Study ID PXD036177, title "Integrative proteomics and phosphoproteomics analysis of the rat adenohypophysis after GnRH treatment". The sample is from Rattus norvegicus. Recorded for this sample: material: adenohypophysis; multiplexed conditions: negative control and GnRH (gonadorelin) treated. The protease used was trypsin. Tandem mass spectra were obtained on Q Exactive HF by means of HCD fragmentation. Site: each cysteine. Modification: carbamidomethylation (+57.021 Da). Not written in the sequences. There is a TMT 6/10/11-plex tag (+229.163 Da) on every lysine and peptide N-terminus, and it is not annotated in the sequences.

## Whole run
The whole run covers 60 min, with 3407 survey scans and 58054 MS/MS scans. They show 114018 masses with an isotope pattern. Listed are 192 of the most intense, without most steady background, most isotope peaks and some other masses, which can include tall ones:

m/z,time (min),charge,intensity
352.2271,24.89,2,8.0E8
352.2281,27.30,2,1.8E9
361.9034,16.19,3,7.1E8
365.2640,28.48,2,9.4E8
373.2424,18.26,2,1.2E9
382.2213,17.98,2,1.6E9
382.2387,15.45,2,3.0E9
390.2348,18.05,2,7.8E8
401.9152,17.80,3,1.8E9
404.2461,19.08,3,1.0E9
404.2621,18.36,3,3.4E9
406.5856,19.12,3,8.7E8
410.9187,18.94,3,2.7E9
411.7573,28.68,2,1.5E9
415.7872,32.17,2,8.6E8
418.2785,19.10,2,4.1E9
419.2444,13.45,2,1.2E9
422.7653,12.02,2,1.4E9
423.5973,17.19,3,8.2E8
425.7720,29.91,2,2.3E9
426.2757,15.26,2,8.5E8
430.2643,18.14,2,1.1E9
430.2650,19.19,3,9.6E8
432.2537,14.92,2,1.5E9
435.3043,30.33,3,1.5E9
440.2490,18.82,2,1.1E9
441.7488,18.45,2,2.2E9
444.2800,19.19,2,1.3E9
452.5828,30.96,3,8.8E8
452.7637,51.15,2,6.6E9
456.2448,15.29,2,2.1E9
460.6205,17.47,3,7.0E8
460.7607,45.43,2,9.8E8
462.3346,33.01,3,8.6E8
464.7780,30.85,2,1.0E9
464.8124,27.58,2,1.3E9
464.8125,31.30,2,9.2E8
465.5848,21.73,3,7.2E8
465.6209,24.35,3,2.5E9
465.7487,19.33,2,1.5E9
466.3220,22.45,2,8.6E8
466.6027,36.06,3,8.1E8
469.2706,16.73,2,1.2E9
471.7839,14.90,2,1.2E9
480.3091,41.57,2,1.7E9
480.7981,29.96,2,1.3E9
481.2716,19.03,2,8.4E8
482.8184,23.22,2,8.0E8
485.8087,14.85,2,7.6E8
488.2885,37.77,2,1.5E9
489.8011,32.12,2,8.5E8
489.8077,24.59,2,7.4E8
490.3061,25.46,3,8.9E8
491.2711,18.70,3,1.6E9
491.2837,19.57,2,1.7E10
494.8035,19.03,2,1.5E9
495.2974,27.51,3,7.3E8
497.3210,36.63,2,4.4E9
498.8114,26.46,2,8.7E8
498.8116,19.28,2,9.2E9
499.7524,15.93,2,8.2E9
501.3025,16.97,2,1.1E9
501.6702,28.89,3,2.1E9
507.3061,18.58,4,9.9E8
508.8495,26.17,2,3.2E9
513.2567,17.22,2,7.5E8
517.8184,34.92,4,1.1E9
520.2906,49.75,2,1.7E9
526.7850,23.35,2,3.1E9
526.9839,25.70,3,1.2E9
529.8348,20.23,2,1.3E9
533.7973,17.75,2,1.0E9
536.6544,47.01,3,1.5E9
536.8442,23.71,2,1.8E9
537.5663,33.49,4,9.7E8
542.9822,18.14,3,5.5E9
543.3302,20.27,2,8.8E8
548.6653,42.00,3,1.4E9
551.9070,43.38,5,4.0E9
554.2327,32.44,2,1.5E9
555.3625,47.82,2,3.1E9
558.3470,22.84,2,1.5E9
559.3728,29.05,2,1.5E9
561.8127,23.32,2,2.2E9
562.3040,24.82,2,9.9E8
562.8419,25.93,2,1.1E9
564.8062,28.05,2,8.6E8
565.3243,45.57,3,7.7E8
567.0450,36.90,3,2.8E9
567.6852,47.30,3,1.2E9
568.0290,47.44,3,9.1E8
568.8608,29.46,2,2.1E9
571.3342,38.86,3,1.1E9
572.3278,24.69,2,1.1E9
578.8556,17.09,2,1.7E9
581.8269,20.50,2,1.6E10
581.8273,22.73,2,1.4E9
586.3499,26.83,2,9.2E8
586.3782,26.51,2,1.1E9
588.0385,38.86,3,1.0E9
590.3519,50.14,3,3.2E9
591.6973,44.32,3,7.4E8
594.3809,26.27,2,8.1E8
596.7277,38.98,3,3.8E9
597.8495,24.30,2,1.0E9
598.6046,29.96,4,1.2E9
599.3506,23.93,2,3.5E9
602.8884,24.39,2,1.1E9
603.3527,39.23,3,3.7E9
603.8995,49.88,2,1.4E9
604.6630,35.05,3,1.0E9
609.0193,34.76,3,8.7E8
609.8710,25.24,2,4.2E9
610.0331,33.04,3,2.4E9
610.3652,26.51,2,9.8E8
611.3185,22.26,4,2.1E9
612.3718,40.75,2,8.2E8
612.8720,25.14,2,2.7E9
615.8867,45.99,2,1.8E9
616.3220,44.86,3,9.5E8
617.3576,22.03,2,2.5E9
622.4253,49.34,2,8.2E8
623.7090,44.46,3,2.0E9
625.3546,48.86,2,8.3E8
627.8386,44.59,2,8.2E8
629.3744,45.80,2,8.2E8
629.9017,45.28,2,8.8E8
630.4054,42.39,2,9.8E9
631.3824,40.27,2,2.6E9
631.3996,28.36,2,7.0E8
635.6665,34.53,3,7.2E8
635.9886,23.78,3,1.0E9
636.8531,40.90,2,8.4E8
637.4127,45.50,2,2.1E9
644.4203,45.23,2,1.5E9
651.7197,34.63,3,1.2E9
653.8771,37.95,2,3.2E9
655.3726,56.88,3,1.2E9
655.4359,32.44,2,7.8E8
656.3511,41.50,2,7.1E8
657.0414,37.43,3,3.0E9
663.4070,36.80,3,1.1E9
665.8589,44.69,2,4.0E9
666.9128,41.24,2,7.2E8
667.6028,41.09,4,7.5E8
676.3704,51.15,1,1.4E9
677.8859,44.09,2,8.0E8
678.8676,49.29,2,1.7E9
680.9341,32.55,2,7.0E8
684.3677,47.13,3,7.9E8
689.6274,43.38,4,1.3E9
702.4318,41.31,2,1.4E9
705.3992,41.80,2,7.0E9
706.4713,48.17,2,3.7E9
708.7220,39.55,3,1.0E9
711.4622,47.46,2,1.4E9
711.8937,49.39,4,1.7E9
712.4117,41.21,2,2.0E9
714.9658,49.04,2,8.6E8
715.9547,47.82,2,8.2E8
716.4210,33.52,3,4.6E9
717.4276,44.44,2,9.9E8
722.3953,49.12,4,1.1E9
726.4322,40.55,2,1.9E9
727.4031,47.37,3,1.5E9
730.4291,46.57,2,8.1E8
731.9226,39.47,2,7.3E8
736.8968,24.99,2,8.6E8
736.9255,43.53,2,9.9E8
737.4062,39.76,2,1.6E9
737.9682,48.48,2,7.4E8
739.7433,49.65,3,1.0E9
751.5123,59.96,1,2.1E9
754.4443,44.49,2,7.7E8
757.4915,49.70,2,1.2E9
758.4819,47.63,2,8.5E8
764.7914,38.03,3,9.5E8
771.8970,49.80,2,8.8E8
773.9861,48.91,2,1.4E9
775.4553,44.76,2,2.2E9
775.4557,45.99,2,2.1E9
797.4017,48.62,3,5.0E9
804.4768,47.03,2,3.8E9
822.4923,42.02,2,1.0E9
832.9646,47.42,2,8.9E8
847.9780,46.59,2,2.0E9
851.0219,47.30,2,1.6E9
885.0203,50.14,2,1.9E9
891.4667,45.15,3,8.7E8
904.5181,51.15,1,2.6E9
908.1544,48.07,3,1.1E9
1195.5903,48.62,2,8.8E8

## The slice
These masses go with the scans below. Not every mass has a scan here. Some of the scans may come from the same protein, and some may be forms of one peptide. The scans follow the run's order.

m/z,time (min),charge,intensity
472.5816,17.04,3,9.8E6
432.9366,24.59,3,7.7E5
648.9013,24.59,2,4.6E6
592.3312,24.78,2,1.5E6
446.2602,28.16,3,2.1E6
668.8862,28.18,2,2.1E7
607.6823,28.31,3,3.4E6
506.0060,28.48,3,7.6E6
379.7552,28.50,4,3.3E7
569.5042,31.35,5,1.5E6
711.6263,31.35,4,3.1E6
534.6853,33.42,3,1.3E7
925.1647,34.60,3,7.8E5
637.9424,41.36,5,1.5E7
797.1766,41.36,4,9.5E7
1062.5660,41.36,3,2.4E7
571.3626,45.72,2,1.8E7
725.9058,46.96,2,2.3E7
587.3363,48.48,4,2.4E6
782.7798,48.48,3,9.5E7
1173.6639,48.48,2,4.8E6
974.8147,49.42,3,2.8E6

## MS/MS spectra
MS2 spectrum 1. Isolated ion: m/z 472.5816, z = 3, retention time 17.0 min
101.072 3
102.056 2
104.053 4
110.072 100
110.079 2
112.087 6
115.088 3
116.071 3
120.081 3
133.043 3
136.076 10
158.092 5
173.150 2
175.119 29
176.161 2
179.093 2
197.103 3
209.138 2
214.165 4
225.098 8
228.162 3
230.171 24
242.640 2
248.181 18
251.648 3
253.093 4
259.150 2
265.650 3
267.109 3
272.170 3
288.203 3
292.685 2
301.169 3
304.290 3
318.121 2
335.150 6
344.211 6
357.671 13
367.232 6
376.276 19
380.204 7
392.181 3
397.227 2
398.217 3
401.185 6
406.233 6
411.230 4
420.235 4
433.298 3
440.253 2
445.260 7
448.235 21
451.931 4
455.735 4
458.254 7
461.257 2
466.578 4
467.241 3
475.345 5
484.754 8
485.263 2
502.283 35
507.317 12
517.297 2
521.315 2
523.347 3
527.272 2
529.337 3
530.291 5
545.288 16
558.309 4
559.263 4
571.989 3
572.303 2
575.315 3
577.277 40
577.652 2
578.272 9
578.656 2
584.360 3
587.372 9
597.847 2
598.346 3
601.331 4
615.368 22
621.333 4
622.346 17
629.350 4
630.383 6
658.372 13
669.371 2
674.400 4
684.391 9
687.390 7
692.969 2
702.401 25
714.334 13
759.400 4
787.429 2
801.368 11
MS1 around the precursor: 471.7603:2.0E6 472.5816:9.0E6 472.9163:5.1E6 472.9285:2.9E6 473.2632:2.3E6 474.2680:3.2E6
Rank 1: NTGLSHELCR
Match confidence: very strong
From: NCK interacting protein with SH3 domain (Nckipsd, D3ZWX4)
Assigned peaks: 102.056 [immonium E], 110.072 [immonium H], 112.087 [immonium R-NH3], 133.043 [immonium C(cam)], 158.092 [y1-NH3], 175.119 [y1], 197.103 [int. SH-CO], 225.098 [int. SH], 230.171 [whole tag], 267.109 [int. HE], 318.121 [y2-NH3], 335.150 [y2], 344.211 [b1], 357.671 [y5++], 392.181 [y6-H2O++], 401.185 [y6++], 411.230 [b6-H2O++], 420.235 [b6++], 445.260 [b2], 448.235 [y3], 466.578 [precursor-H2O+++], 484.754 [b7++], 502.283 [b3], 559.263 [y4-H2O], 577.277 [y4], 587.372 [a4], 598.346 [b4-NH3], 615.368 [b4], 674.400 [a5], 684.391 [b5-H2O], 702.401 [b5], 714.334 [y5], 801.368 [y6]
Probable co-eluting peptide: NNSLHDMK/3 at m/z 472.93, with 376.276 [y1], 458.254 [b2], 507.317 [y2], 545.288 [b3], 622.346 [y3], 658.372 [b4], 759.400 [y4]

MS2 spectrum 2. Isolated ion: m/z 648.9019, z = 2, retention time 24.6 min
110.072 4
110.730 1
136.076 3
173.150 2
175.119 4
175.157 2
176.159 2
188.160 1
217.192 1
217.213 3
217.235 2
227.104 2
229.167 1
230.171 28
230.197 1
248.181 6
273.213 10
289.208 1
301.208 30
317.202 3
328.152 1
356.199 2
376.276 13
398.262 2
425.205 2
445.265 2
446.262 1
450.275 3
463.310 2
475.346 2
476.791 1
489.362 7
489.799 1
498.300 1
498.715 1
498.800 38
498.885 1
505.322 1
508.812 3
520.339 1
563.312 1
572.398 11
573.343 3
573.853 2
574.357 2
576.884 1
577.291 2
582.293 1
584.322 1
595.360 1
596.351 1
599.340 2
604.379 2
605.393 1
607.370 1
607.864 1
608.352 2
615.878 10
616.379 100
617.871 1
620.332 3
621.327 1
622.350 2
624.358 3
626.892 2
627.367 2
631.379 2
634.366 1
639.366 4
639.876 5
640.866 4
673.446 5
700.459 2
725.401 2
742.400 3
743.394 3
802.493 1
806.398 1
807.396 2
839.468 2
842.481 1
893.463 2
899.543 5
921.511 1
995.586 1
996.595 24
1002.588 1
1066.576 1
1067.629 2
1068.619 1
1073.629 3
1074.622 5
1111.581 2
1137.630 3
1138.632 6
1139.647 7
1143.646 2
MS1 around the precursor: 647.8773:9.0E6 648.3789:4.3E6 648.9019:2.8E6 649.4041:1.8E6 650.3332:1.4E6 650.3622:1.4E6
Rank 1: APPETPVK
Match confidence: very strong
From: RNA-binding protein 45 (Rbm45, Q8CFD1)
Assigned peaks: 230.171 [whole tag], 273.213 [a1], 301.208 [b1], 328.152 [int. PET], 376.276 [y1], 398.262 [b2], 425.205 [int. PPET], 450.275 [y6++], 475.346 [y2], 489.799 [y7-H2O++], 498.800 [y7++], 572.398 [y3], 621.327 [int. PPETPV], 624.358 [b4], 673.446 [y4], 725.401 [b5], 802.493 [y5], 899.543 [y6], 996.595 [y7]

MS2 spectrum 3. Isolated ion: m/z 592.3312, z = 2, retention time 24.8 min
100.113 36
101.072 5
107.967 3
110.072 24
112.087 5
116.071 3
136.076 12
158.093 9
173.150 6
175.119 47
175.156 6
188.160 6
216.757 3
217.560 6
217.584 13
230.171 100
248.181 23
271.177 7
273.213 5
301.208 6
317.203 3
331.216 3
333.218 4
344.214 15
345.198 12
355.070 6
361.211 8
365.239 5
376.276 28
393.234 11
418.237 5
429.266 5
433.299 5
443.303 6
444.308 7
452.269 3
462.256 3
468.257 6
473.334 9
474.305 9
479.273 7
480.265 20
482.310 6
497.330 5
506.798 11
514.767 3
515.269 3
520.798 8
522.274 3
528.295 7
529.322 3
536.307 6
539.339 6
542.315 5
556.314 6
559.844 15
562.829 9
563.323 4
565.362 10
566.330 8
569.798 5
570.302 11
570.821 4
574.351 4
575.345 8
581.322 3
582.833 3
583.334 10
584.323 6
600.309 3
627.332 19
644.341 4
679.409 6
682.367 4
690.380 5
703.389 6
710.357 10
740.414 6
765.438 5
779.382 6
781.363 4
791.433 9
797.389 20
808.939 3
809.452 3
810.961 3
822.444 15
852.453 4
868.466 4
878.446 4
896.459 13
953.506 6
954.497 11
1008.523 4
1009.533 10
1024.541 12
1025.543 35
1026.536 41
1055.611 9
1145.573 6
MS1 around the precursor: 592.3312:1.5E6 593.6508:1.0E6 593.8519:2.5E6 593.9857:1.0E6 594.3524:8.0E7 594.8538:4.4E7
Rank 1: YTSESVLR
Match confidence: very strong
From: RNA-binding protein 45 (Rbm45, Q8CFD1)
Assigned peaks: 112.087 [immonium R-NH3], 136.076 [immonium Y], 158.093 [y1-NH3], 175.119 [y1], 230.171 [whole tag], 271.177 [y2-NH3], 365.239 [a1], 393.234 [b1], 474.305 [y4], 682.367 [a4], 690.380 [y6], 710.357 [b4], 779.382 [b5-H2O], 791.433 [y7], 797.389 [b5], 868.466 [a6], 878.446 [b6-H2O], 896.459 [b6]

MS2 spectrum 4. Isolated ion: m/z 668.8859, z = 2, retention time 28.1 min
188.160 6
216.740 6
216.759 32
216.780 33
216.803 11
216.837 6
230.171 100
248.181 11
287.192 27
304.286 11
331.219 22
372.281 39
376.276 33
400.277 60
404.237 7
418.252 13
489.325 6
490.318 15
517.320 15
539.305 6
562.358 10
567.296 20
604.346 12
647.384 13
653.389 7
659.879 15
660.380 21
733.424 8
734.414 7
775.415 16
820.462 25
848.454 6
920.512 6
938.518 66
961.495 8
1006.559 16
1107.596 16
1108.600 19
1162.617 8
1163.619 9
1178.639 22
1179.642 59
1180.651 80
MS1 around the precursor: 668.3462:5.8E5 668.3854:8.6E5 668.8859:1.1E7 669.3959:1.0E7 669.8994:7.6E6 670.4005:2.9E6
Rank 1: TSVSGNWK
Match confidence: very strong
From: Synapsin-1 (Syn1, P09951)
Assigned peaks: 230.171 [whole tag], 331.219 [b1], 376.276 [y1], 418.252 [b2], 489.325 [a3], 517.320 [b3], 562.358 [y2], 604.346 [b4], 659.879 [precursor-H2O++], 660.380 [precursor-NH3++], 733.424 [y4], 775.415 [b6], 820.462 [y5], 961.495 [b7], 1006.559 [y7]

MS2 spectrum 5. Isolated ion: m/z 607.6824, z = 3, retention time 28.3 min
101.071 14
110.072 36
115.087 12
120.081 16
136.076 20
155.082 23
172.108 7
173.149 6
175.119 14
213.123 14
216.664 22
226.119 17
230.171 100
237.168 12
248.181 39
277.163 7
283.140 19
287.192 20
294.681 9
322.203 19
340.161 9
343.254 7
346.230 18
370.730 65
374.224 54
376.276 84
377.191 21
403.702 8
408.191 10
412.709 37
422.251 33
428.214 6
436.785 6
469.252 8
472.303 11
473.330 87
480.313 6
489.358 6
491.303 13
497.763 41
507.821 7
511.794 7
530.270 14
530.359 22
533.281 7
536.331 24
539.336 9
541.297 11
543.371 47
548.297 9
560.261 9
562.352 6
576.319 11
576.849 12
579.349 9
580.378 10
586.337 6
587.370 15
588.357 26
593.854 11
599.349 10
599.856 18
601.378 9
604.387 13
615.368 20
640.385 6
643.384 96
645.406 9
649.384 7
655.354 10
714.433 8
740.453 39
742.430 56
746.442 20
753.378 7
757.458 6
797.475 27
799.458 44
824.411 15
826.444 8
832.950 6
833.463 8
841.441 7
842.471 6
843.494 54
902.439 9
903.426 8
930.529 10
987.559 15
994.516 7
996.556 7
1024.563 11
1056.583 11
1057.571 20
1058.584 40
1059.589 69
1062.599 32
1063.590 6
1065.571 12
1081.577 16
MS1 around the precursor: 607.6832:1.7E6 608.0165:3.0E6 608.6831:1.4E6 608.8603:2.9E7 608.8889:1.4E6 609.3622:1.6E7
Rank 1: GEGGIVGPQGPP[Oxidation]GPK
Match confidence: moderate
From: Collagen type VIII alpha 1 chain (Col8a1, A0A8I6AA24), if the peptide is right
Assigned peaks: 101.071 [immonium Q], 230.171 [whole tag], 237.168 [y2++], 283.140 [int. GPQ], 287.192 [b1], 322.203 [y4++], 340.161 [int. GPQG], 370.730 [y5++], 376.276 [y1], 473.330 [y2], 511.794 [y8++], 530.270 [b4], 530.359 [y3], 714.433 [a6], 740.453 [y5], 742.430 [b6], 797.475 [y6], 799.458 [b7], 1024.563 [b9], 1063.590 [b10-H2O], 1081.577 [b10]

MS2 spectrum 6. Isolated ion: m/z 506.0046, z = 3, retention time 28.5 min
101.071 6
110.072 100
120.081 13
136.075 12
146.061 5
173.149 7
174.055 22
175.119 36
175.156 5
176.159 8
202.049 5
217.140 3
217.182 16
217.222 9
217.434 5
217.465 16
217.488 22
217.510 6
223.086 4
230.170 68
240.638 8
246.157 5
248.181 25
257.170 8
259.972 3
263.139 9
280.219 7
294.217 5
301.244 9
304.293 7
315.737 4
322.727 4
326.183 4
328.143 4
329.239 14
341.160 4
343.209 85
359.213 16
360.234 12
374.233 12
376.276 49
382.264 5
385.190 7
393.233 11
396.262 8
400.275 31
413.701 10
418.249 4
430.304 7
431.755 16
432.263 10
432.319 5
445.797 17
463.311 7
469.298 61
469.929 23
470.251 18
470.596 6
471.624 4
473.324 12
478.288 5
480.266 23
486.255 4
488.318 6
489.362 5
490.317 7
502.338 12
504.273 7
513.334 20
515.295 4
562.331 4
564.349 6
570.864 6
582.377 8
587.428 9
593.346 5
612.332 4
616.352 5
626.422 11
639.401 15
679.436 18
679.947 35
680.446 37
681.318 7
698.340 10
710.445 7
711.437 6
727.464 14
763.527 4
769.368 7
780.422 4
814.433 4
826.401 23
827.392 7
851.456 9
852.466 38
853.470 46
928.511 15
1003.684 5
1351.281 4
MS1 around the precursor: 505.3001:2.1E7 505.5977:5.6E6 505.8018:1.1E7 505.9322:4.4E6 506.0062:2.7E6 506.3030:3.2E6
Rank 1: KGFVLHK
Match confidence: very strong
From: SERPINE1 mRNA-binding protein 1 (Serbp1, Q6AXS5)
Assigned peaks: 110.072 [immonium H], 120.081 [immonium F], 230.170 [whole tag], 257.170 [y2++], 294.217 [b1++], 322.727 [b2++], 376.276 [y1], 396.262 [b3++], 445.797 [b4++], 502.338 [b5++], 513.334 [y2], 570.864 [b6++], 587.428 [b1], 626.422 [y3], 763.527 [a3]

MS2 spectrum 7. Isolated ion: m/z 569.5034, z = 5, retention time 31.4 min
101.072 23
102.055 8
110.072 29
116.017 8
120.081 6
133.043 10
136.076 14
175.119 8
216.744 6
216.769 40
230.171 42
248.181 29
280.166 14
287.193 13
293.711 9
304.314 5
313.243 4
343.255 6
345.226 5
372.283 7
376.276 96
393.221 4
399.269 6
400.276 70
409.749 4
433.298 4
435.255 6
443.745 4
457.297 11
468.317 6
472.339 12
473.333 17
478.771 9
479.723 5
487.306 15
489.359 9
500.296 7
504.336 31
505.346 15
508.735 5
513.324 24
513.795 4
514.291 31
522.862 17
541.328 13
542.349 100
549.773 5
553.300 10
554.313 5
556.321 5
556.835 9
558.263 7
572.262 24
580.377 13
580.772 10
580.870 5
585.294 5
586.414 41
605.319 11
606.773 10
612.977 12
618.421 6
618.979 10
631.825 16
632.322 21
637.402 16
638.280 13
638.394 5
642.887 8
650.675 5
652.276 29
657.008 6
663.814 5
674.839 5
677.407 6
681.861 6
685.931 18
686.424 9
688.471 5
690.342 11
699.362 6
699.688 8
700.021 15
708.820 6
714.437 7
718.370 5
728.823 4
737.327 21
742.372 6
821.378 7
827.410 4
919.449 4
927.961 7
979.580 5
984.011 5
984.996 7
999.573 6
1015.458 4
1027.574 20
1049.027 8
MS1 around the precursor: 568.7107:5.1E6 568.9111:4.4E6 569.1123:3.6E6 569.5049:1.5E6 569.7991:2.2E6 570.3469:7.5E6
Rank 1: AMEEMHGQCLGPNDTKPIK
Match confidence: very strong
From: RNA-binding protein 45 (Rbm45, Q8CFD1)
Assigned peaks: 101.072 [immonium Q], 102.055 [immonium E], 110.072 [immonium H], 133.043 [immonium C(cam)], 230.171 [whole tag], 293.711 [y3++], 376.276 [y1], 472.339 [y4++], 479.723 [b6++], 489.359 [y2], 522.862 [y5++], 572.262 [b8++], 580.377 [y6++], 586.414 [y3], 637.402 [y7++], 652.276 [b9++], 677.407 [y8-NH3++], 685.931 [y8++], 690.342 [b4], 708.820 [b10++], 714.437 [y9++], 728.823 [b11-NH3++], 737.327 [b11++], 821.378 [b5], 1015.458 [b7]

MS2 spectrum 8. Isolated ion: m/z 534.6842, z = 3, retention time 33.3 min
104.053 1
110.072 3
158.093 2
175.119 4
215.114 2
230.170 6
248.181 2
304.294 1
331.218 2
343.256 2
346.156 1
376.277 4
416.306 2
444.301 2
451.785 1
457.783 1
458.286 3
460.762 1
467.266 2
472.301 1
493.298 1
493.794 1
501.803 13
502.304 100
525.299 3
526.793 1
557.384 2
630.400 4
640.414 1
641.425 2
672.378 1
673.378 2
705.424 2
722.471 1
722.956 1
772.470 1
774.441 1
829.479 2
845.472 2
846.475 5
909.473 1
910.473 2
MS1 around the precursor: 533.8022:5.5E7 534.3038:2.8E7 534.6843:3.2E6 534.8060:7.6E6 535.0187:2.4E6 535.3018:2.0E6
Rank 1: not identified

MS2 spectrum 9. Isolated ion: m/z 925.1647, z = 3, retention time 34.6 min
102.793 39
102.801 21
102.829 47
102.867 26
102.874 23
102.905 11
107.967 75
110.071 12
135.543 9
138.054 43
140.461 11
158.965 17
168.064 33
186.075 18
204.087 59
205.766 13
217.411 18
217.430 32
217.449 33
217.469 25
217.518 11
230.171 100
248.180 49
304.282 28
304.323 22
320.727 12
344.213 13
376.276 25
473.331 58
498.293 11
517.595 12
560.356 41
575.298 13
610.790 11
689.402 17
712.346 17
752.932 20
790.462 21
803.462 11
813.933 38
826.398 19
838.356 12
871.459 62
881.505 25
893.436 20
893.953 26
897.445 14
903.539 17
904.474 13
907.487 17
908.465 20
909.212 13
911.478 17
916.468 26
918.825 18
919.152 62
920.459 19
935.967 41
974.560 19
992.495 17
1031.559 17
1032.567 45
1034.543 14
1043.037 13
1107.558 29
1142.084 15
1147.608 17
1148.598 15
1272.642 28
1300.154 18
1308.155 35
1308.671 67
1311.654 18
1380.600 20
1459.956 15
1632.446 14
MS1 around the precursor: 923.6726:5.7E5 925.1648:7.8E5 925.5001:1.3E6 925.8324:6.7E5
Rank 1: GGSGSHNWGTVKDELTESPK
Match confidence: very strong
From: SERPINE1 mRNA-binding protein 1 (Serbp1, Q6AXS5)
Assigned peaks: 110.071 [immonium H], 230.171 [whole tag], 344.213 [b2], 376.276 [y1], 473.331 [y2], 560.356 [y3], 575.298 [b5], 689.402 [y4], 712.346 [b6], 752.932 [y9++], 790.462 [y5], 813.933 [b12++], 826.398 [b7], 871.459 [b13++], 881.505 [y12++], 903.539 [y6], 919.152 [precursor-H2O+++], 935.967 [b14++], 974.560 [y13++], 1031.559 [y14++], 1032.567 [y7], 1034.543 [b16-NH3++], 1043.037 [b16++], 1107.558 [b17++], 1142.084 [b18-H2O++], 1147.608 [y8]

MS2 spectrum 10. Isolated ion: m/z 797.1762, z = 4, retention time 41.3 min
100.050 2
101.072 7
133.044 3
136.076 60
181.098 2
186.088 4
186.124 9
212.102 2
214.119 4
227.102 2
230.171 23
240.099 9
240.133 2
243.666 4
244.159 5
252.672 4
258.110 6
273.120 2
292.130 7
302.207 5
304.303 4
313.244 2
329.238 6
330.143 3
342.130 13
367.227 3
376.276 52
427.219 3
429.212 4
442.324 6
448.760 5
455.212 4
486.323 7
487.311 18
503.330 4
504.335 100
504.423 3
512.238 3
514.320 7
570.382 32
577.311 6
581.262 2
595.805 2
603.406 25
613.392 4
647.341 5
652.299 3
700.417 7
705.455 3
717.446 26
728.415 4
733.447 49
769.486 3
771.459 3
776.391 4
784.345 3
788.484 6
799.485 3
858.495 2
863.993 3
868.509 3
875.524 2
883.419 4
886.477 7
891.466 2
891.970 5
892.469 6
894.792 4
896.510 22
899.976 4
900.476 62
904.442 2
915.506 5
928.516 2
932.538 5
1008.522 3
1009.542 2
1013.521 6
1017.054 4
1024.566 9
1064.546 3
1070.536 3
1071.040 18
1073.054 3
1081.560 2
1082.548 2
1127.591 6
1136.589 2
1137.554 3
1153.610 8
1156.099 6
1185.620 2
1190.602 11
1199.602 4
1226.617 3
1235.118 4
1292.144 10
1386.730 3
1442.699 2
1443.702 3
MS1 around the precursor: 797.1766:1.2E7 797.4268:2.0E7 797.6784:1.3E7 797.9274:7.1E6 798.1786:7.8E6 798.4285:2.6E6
Rank 1: VLQYYQECEKPEDLGSANVQK
Match confidence: very strong
From: Mitochondrial carrier 2 (Mtch2, A0A8I6AK45)
Assigned peaks: 101.072 [immonium Q], 133.044 [immonium C(cam)], 136.076 [immonium Y], 186.088 [int. AN], 186.124 [int. NV-CO], 214.119 [int. NV], 227.102 [int. PE], 230.171 [whole tag], 240.099 [int. QE-H2O], 244.159 [y2-NH3++], 252.672 [y2++], 258.110 [int. QE], 273.120 [int. SAN], 292.130 [int. QY], 302.207 [y3++], 329.238 [b1], 330.143 [int. GSAN], 342.130 [int. PED], 376.276 [y1], 442.324 [b2], 455.212 [int. PEDL], 486.323 [y2-H2O], 487.311 [y2-NH3], 504.335 [y2], 512.238 [int. PEDLG], 570.382 [b3], 603.406 [y3], 647.341 [int. CEK], 700.417 [y4-NH3], 705.455 [a4], 717.446 [y4], 733.447 [b4], 771.459 [y5-NH3], 788.484 [y5], 858.495 [y6-NH3], 863.993 [y12-NH3++], 868.509 [a5], 875.524 [y6], 891.466 [b10-H2O++], 891.970 [b10-NH3++], 892.469 [b10-NH3++ M+1], 896.510 [b5], 900.476 [b10++], 915.506 [y7-NH3], 928.516 [y13-NH3++], 932.538 [y7], 1008.522 [y14-NH3++], 1013.521 [b12++], 1017.054 [y14++], 1024.566 [b6], 1071.040 [b13++], 1073.054 [y15-NH3++], 1081.560 [y15++], 1127.591 [b14++], 1136.589 [b7-NH3], 1153.610 [b7], 1156.099 [b15++], 1190.602 [b16-H2O++], 1199.602 [b16++], 1226.617 [b17-NH3++], 1235.118 [b17++], 1292.144 [b18++], 1386.730 [y11], 1442.699 [b9], 1443.702 [b9 M+1]

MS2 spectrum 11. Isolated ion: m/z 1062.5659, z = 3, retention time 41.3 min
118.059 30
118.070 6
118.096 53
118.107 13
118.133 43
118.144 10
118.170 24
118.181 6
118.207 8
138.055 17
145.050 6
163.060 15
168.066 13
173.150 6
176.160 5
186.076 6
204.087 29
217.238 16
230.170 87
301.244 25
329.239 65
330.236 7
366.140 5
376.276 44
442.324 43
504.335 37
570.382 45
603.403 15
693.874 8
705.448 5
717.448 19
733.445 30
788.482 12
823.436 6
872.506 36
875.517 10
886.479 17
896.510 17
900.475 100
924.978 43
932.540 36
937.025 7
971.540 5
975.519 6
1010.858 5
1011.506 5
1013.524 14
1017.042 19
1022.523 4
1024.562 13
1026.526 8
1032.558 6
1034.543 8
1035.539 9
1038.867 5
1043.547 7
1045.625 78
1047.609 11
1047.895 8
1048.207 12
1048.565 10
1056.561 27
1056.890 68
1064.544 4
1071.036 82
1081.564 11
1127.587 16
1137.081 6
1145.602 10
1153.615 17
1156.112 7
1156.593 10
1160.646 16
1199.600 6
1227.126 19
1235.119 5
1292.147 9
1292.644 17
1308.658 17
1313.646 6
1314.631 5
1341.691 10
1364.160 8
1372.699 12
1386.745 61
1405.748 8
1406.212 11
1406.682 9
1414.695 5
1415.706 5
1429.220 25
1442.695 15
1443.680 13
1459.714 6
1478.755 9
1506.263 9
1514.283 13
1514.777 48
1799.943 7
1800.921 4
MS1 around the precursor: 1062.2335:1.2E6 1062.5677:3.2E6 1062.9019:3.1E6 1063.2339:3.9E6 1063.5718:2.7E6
Same neutral mass as scan 10, at another charge and at about the same time. Recurring here: scan 10's y3, y4, y5, y6, y7, y11, y14++ and y15++.
Rank 1: VLQYYQECEKPEDLGSANVQK
Match confidence: very strong
From: Mitochondrial carrier 2 (Mtch2, A0A8I6AK45)
Assigned peaks: 230.170 [whole tag], 301.244 [a1], 329.239 [b1], 376.276 [y1], 442.324 [b2], 504.335 [y2], 570.382 [b3], 603.403 [y3], 693.874 [y11++], 705.448 [a4], 717.448 [y4], 733.445 [b4], 788.482 [y5], 872.506 [y12++], 875.517 [y6], 896.510 [b5], 900.475 [b10++], 932.540 [y7], 937.025 [y13++], 1013.524 [b12++], 1017.042 [y14++], 1024.562 [b6], 1045.625 [y8], 1056.561 [precursor-H2O+++], 1056.890 [precursor-NH3+++], 1071.036 [b13++], 1081.564 [y15++], 1127.587 [b14++], 1137.081 [y16-NH3++], 1145.602 [y16++], 1153.615 [b7], 1160.646 [y9], 1199.600 [b16++], 1227.126 [y17++], 1235.119 [b17++], 1292.147 [b18++], 1292.644 [b18++ M+1], 1308.658 [y18++], 1313.646 [b8], 1341.691 [b19++], 1372.699 [y19++], 1386.745 [y11], 1414.695 [a9], 1415.706 [a9 M+1], 1429.220 [y20++], 1442.695 [b9], 1799.943 [b10]

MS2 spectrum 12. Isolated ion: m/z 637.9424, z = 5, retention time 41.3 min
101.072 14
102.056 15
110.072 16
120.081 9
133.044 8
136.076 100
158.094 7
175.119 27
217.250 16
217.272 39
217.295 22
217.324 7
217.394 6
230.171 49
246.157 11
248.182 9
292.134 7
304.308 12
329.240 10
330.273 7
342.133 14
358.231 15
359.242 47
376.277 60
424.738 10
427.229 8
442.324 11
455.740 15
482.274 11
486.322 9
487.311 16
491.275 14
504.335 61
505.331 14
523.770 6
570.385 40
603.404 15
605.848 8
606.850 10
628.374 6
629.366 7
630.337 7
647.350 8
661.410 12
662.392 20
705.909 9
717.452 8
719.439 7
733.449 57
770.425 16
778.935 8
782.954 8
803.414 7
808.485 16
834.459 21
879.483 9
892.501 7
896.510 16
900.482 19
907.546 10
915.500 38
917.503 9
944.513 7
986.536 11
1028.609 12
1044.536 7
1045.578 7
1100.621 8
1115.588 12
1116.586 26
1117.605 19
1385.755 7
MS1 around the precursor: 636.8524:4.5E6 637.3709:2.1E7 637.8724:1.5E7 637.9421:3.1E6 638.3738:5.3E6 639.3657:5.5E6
The same neutral mass as scan 10, in a different charge state and at about the same time. Recurring here: scan 10's b3, b4, b5, b10++, y1, y2, y3 and y4.
Rank 1: VLQYYQECEKPEDLGSANVQK
Match confidence: very strong
From: Mitochondrial carrier 2 (Mtch2, A0A8I6AK45)
Assigned peaks: 101.072 [immonium Q], 102.056 [immonium E], 133.044 [immonium C(cam)], 136.076 [immonium Y], 230.171 [whole tag], 329.240 [b1], 342.133 [int. PED], 376.277 [y1], 442.324 [b2], 486.322 [y2-H2O], 487.311 [y2-NH3], 504.335 [y2], 570.385 [b3], 603.404 [y3], 717.452 [y4], 733.449 [b4], 879.483 [b5-NH3], 896.510 [b5], 900.482 [b10++]

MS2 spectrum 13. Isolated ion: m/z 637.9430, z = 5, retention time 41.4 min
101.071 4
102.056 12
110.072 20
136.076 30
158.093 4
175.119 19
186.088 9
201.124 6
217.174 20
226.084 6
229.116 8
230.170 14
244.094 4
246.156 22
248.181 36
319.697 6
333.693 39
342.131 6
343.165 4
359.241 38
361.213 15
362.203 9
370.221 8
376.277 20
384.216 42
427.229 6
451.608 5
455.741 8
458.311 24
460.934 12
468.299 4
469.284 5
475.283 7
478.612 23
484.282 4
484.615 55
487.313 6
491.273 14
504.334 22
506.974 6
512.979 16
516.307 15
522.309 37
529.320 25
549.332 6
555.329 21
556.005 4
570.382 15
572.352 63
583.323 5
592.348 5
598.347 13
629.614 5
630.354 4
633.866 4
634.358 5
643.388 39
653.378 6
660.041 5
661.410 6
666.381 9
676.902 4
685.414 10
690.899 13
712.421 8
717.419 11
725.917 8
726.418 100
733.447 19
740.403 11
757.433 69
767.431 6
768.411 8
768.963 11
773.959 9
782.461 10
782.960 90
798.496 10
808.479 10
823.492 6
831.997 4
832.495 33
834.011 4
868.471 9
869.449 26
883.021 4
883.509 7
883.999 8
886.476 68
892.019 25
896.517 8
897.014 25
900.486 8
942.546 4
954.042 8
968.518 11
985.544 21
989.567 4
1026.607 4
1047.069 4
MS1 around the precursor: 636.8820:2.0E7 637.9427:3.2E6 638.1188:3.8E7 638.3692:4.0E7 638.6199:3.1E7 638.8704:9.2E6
The same neutral mass as scan 11, at another charge and at about the same time. The peaks in common include scan 11's b3, b4, b5, b10++, y1 and y2.
Rank 1: VLQYYQECEKPEDLGSANVQK
Match confidence: strong
From: Mitochondrial carrier 2 (Mtch2, A0A8I6AK45)
Assigned peaks: 101.071 [immonium Q], 102.056 [immonium E], 136.076 [immonium Y], 230.170 [whole tag], 376.277 [y1], 487.313 [y2-NH3], 504.334 [y2], 570.382 [b3], 733.447 [b4], 896.517 [b5], 900.486 [b10++]

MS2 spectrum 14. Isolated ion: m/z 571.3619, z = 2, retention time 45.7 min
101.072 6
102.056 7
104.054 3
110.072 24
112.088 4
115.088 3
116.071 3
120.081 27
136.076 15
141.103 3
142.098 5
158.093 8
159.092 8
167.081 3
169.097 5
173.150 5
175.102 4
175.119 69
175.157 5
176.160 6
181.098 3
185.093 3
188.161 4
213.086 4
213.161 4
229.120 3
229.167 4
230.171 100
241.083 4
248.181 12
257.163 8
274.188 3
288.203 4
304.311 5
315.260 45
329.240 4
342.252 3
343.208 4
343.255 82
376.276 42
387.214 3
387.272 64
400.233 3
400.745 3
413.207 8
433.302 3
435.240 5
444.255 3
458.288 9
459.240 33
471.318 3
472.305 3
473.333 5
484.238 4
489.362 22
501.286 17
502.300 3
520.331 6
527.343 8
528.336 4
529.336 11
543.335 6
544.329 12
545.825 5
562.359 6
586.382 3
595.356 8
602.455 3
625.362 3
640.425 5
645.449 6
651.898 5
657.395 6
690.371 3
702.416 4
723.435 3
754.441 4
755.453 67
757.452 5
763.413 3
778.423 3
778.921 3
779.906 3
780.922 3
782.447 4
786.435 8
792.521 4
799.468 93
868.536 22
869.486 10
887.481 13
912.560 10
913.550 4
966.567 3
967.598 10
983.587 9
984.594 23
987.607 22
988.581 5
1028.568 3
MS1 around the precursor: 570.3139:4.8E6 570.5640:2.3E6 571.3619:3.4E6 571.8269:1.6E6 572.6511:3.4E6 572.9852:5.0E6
Rank 1: LPSIDLVR
Match confidence: very strong
From: Apolipoprotein N (Apon, A6KSB3)
Assigned peaks: 112.088 [immonium R-NH3], 158.093 [y1-NH3], 167.081 [int. PS-H2O], 175.119 [y1], 185.093 [int. PS], 213.161 [int. LV], 229.120 [int. ID], 230.171 [whole tag], 257.163 [y2-NH3], 274.188 [y2], 315.260 [a1], 343.255 [b1], 387.272 [y3], 413.207 [int. PSID], 502.300 [y4], 527.343 [b3], 562.359 [precursor-H2O++], 640.425 [b4], 702.416 [y6], 755.453 [b5], 782.447 [y7-NH3], 799.468 [y7], 868.536 [b6], 967.598 [b7]

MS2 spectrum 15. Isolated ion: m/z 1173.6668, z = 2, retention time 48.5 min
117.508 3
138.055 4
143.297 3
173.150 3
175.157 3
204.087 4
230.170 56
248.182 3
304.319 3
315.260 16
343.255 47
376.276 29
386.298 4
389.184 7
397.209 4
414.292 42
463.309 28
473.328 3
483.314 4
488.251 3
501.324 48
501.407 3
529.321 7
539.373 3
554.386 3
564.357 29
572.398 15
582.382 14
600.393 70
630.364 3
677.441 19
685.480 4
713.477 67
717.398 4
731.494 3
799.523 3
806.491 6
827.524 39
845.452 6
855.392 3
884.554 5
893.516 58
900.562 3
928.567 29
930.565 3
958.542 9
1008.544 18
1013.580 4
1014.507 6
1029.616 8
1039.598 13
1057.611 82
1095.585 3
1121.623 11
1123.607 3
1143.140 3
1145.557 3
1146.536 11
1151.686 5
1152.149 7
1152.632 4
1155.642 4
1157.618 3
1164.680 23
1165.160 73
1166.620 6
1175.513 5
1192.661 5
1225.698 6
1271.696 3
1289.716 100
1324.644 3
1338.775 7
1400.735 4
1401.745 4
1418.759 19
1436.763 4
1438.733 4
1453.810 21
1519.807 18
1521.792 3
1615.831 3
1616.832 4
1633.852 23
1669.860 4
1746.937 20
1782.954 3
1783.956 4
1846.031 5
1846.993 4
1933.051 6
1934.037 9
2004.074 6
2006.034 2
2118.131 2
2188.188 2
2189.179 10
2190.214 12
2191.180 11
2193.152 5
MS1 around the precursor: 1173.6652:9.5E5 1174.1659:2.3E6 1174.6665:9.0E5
Rank 1: LASVLNTEPALDSELTSK
Match confidence: very strong
From: Dipeptidyl peptidase 3 (Dpp3, O55096)
Assigned peaks: 230.170 [whole tag], 315.260 [a1], 343.255 [b1], 376.276 [y1], 386.298 [a2], 397.209 [int. PALD], 414.292 [b2], 463.309 [y2], 473.328 [a3], 483.314 [b3-H2O], 501.324 [b3], 564.357 [y3], 572.398 [a4], 582.382 [b4-H2O], 600.393 [b4], 677.441 [y4], 685.480 [a5], 713.477 [b5], 799.523 [a6], 827.524 [b6], 893.516 [y6], 928.567 [b7], 1008.544 [y7], 1029.616 [a8], 1039.598 [b8-H2O], 1057.611 [b8], 1121.623 [y8], 1165.160 [precursor-NH3++], 1192.661 [y9], 1225.698 [b10], 1271.696 [y10-H2O], 1289.716 [y10], 1338.775 [b11], 1401.745 [y11-NH3], 1418.759 [y11], 1453.810 [b12], 1519.807 [y12], 1615.831 [y13-H2O], 1616.832 [y13-NH3], 1633.852 [y13], 1746.937 [y14], 1933.051 [y16], 2004.074 [y17]

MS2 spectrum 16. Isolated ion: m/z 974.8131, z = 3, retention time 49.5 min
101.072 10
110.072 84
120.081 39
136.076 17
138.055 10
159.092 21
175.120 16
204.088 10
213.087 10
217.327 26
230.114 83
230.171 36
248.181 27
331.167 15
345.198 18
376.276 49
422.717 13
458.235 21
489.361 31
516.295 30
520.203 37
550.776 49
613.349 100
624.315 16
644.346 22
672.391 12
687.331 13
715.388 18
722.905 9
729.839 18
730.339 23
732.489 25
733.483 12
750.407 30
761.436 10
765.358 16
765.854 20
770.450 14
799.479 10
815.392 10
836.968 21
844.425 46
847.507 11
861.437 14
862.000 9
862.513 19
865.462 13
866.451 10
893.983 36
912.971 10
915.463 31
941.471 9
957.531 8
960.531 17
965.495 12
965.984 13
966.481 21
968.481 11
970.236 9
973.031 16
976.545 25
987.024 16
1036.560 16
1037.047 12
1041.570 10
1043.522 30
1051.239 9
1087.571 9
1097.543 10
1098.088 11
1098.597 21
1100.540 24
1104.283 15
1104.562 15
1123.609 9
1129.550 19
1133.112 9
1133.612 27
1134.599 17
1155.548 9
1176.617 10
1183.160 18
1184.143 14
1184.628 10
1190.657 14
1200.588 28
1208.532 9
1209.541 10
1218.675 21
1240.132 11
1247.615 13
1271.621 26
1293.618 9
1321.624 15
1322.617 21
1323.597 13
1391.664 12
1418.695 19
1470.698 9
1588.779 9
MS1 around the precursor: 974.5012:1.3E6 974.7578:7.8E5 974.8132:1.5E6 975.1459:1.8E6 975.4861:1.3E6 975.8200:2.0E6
Rank 1: AVEDAEAQGFSGLFAAYTDHPPPFR
Match confidence: very strong
From: Vacuolar protein sorting-associated protein 18 homolog (Vps18, F7F0E9)
Assigned peaks: 101.072 [immonium Q], 110.072 [immonium H], 120.081 [immonium F], 136.076 [immonium Y], 175.120 [y1], 230.171 [whole tag], 516.295 [y4], 613.349 [y5], 644.346 [b4], 715.388 [b5], 750.407 [y6], 844.425 [b6], 915.463 [b7], 966.481 [y8], 1043.522 [b8], 1100.540 [b9], 1129.550 [y9], 1155.548 [b20++], 1200.588 [y10], 1247.615 [b10], 1271.621 [y11], 1391.664 [b12], 1418.695 [y12], 1588.779 [y14]

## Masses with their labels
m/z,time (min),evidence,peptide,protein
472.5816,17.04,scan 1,NTGLSHELCR,Nckipsd
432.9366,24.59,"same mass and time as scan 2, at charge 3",APPETPVK,Rbm45
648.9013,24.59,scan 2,APPETPVK,Rbm45
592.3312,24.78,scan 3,YTSESVLR,Rbm45
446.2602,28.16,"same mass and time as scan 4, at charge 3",TSVSGNWK,Syn1
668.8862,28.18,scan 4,TSVSGNWK,Syn1
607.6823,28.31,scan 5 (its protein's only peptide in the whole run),GEGGIVGPQGPP[Oxidation]GPK (uncertain),"Col8a1, if the peptide is right (rests on one peptide)"
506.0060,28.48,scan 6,KGFVLHK,Serbp1
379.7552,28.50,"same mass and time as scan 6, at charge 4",KGFVLHK,Serbp1
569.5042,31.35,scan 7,AMEEMHGQCLGPNDTKPIK,Rbm45
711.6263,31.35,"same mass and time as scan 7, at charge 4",AMEEMHGQCLGPNDTKPIK,Rbm45
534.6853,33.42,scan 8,unlabelled,-
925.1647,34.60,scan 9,GGSGSHNWGTVKDELTESPK,Serbp1
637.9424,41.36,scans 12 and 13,VLQYYQECEKPEDLGSANVQK,Mtch2
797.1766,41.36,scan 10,VLQYYQECEKPEDLGSANVQK,Mtch2
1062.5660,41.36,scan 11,VLQYYQECEKPEDLGSANVQK,Mtch2
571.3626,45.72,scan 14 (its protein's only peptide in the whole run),LPSIDLVR,Apon (rests on one peptide)
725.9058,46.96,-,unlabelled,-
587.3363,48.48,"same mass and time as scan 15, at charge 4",LASVLNTEPALDSELTSK,Dpp3
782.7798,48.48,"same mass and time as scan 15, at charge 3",LASVLNTEPALDSELTSK,Dpp3
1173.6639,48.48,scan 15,LASVLNTEPALDSELTSK,Dpp3
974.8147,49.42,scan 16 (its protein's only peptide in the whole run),AVEDAEAQGFSGLFAAYTDHPPPFR,Vps18 (rests on one peptide)

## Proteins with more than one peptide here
- Scans 2, 3 and 7: 3 peptides of RNA-binding protein 45 (Rbm45, Q8CFD1). These scans cover residues 35-42, 82-100 and 384-391 of its 476 residues.
- Scans 6 and 9: 2 peptides of SERPINE1 mRNA-binding protein 1 (Serbp1, Q6AXS5). These scans cover residues 217-236 and 320-326 of its 407 residues.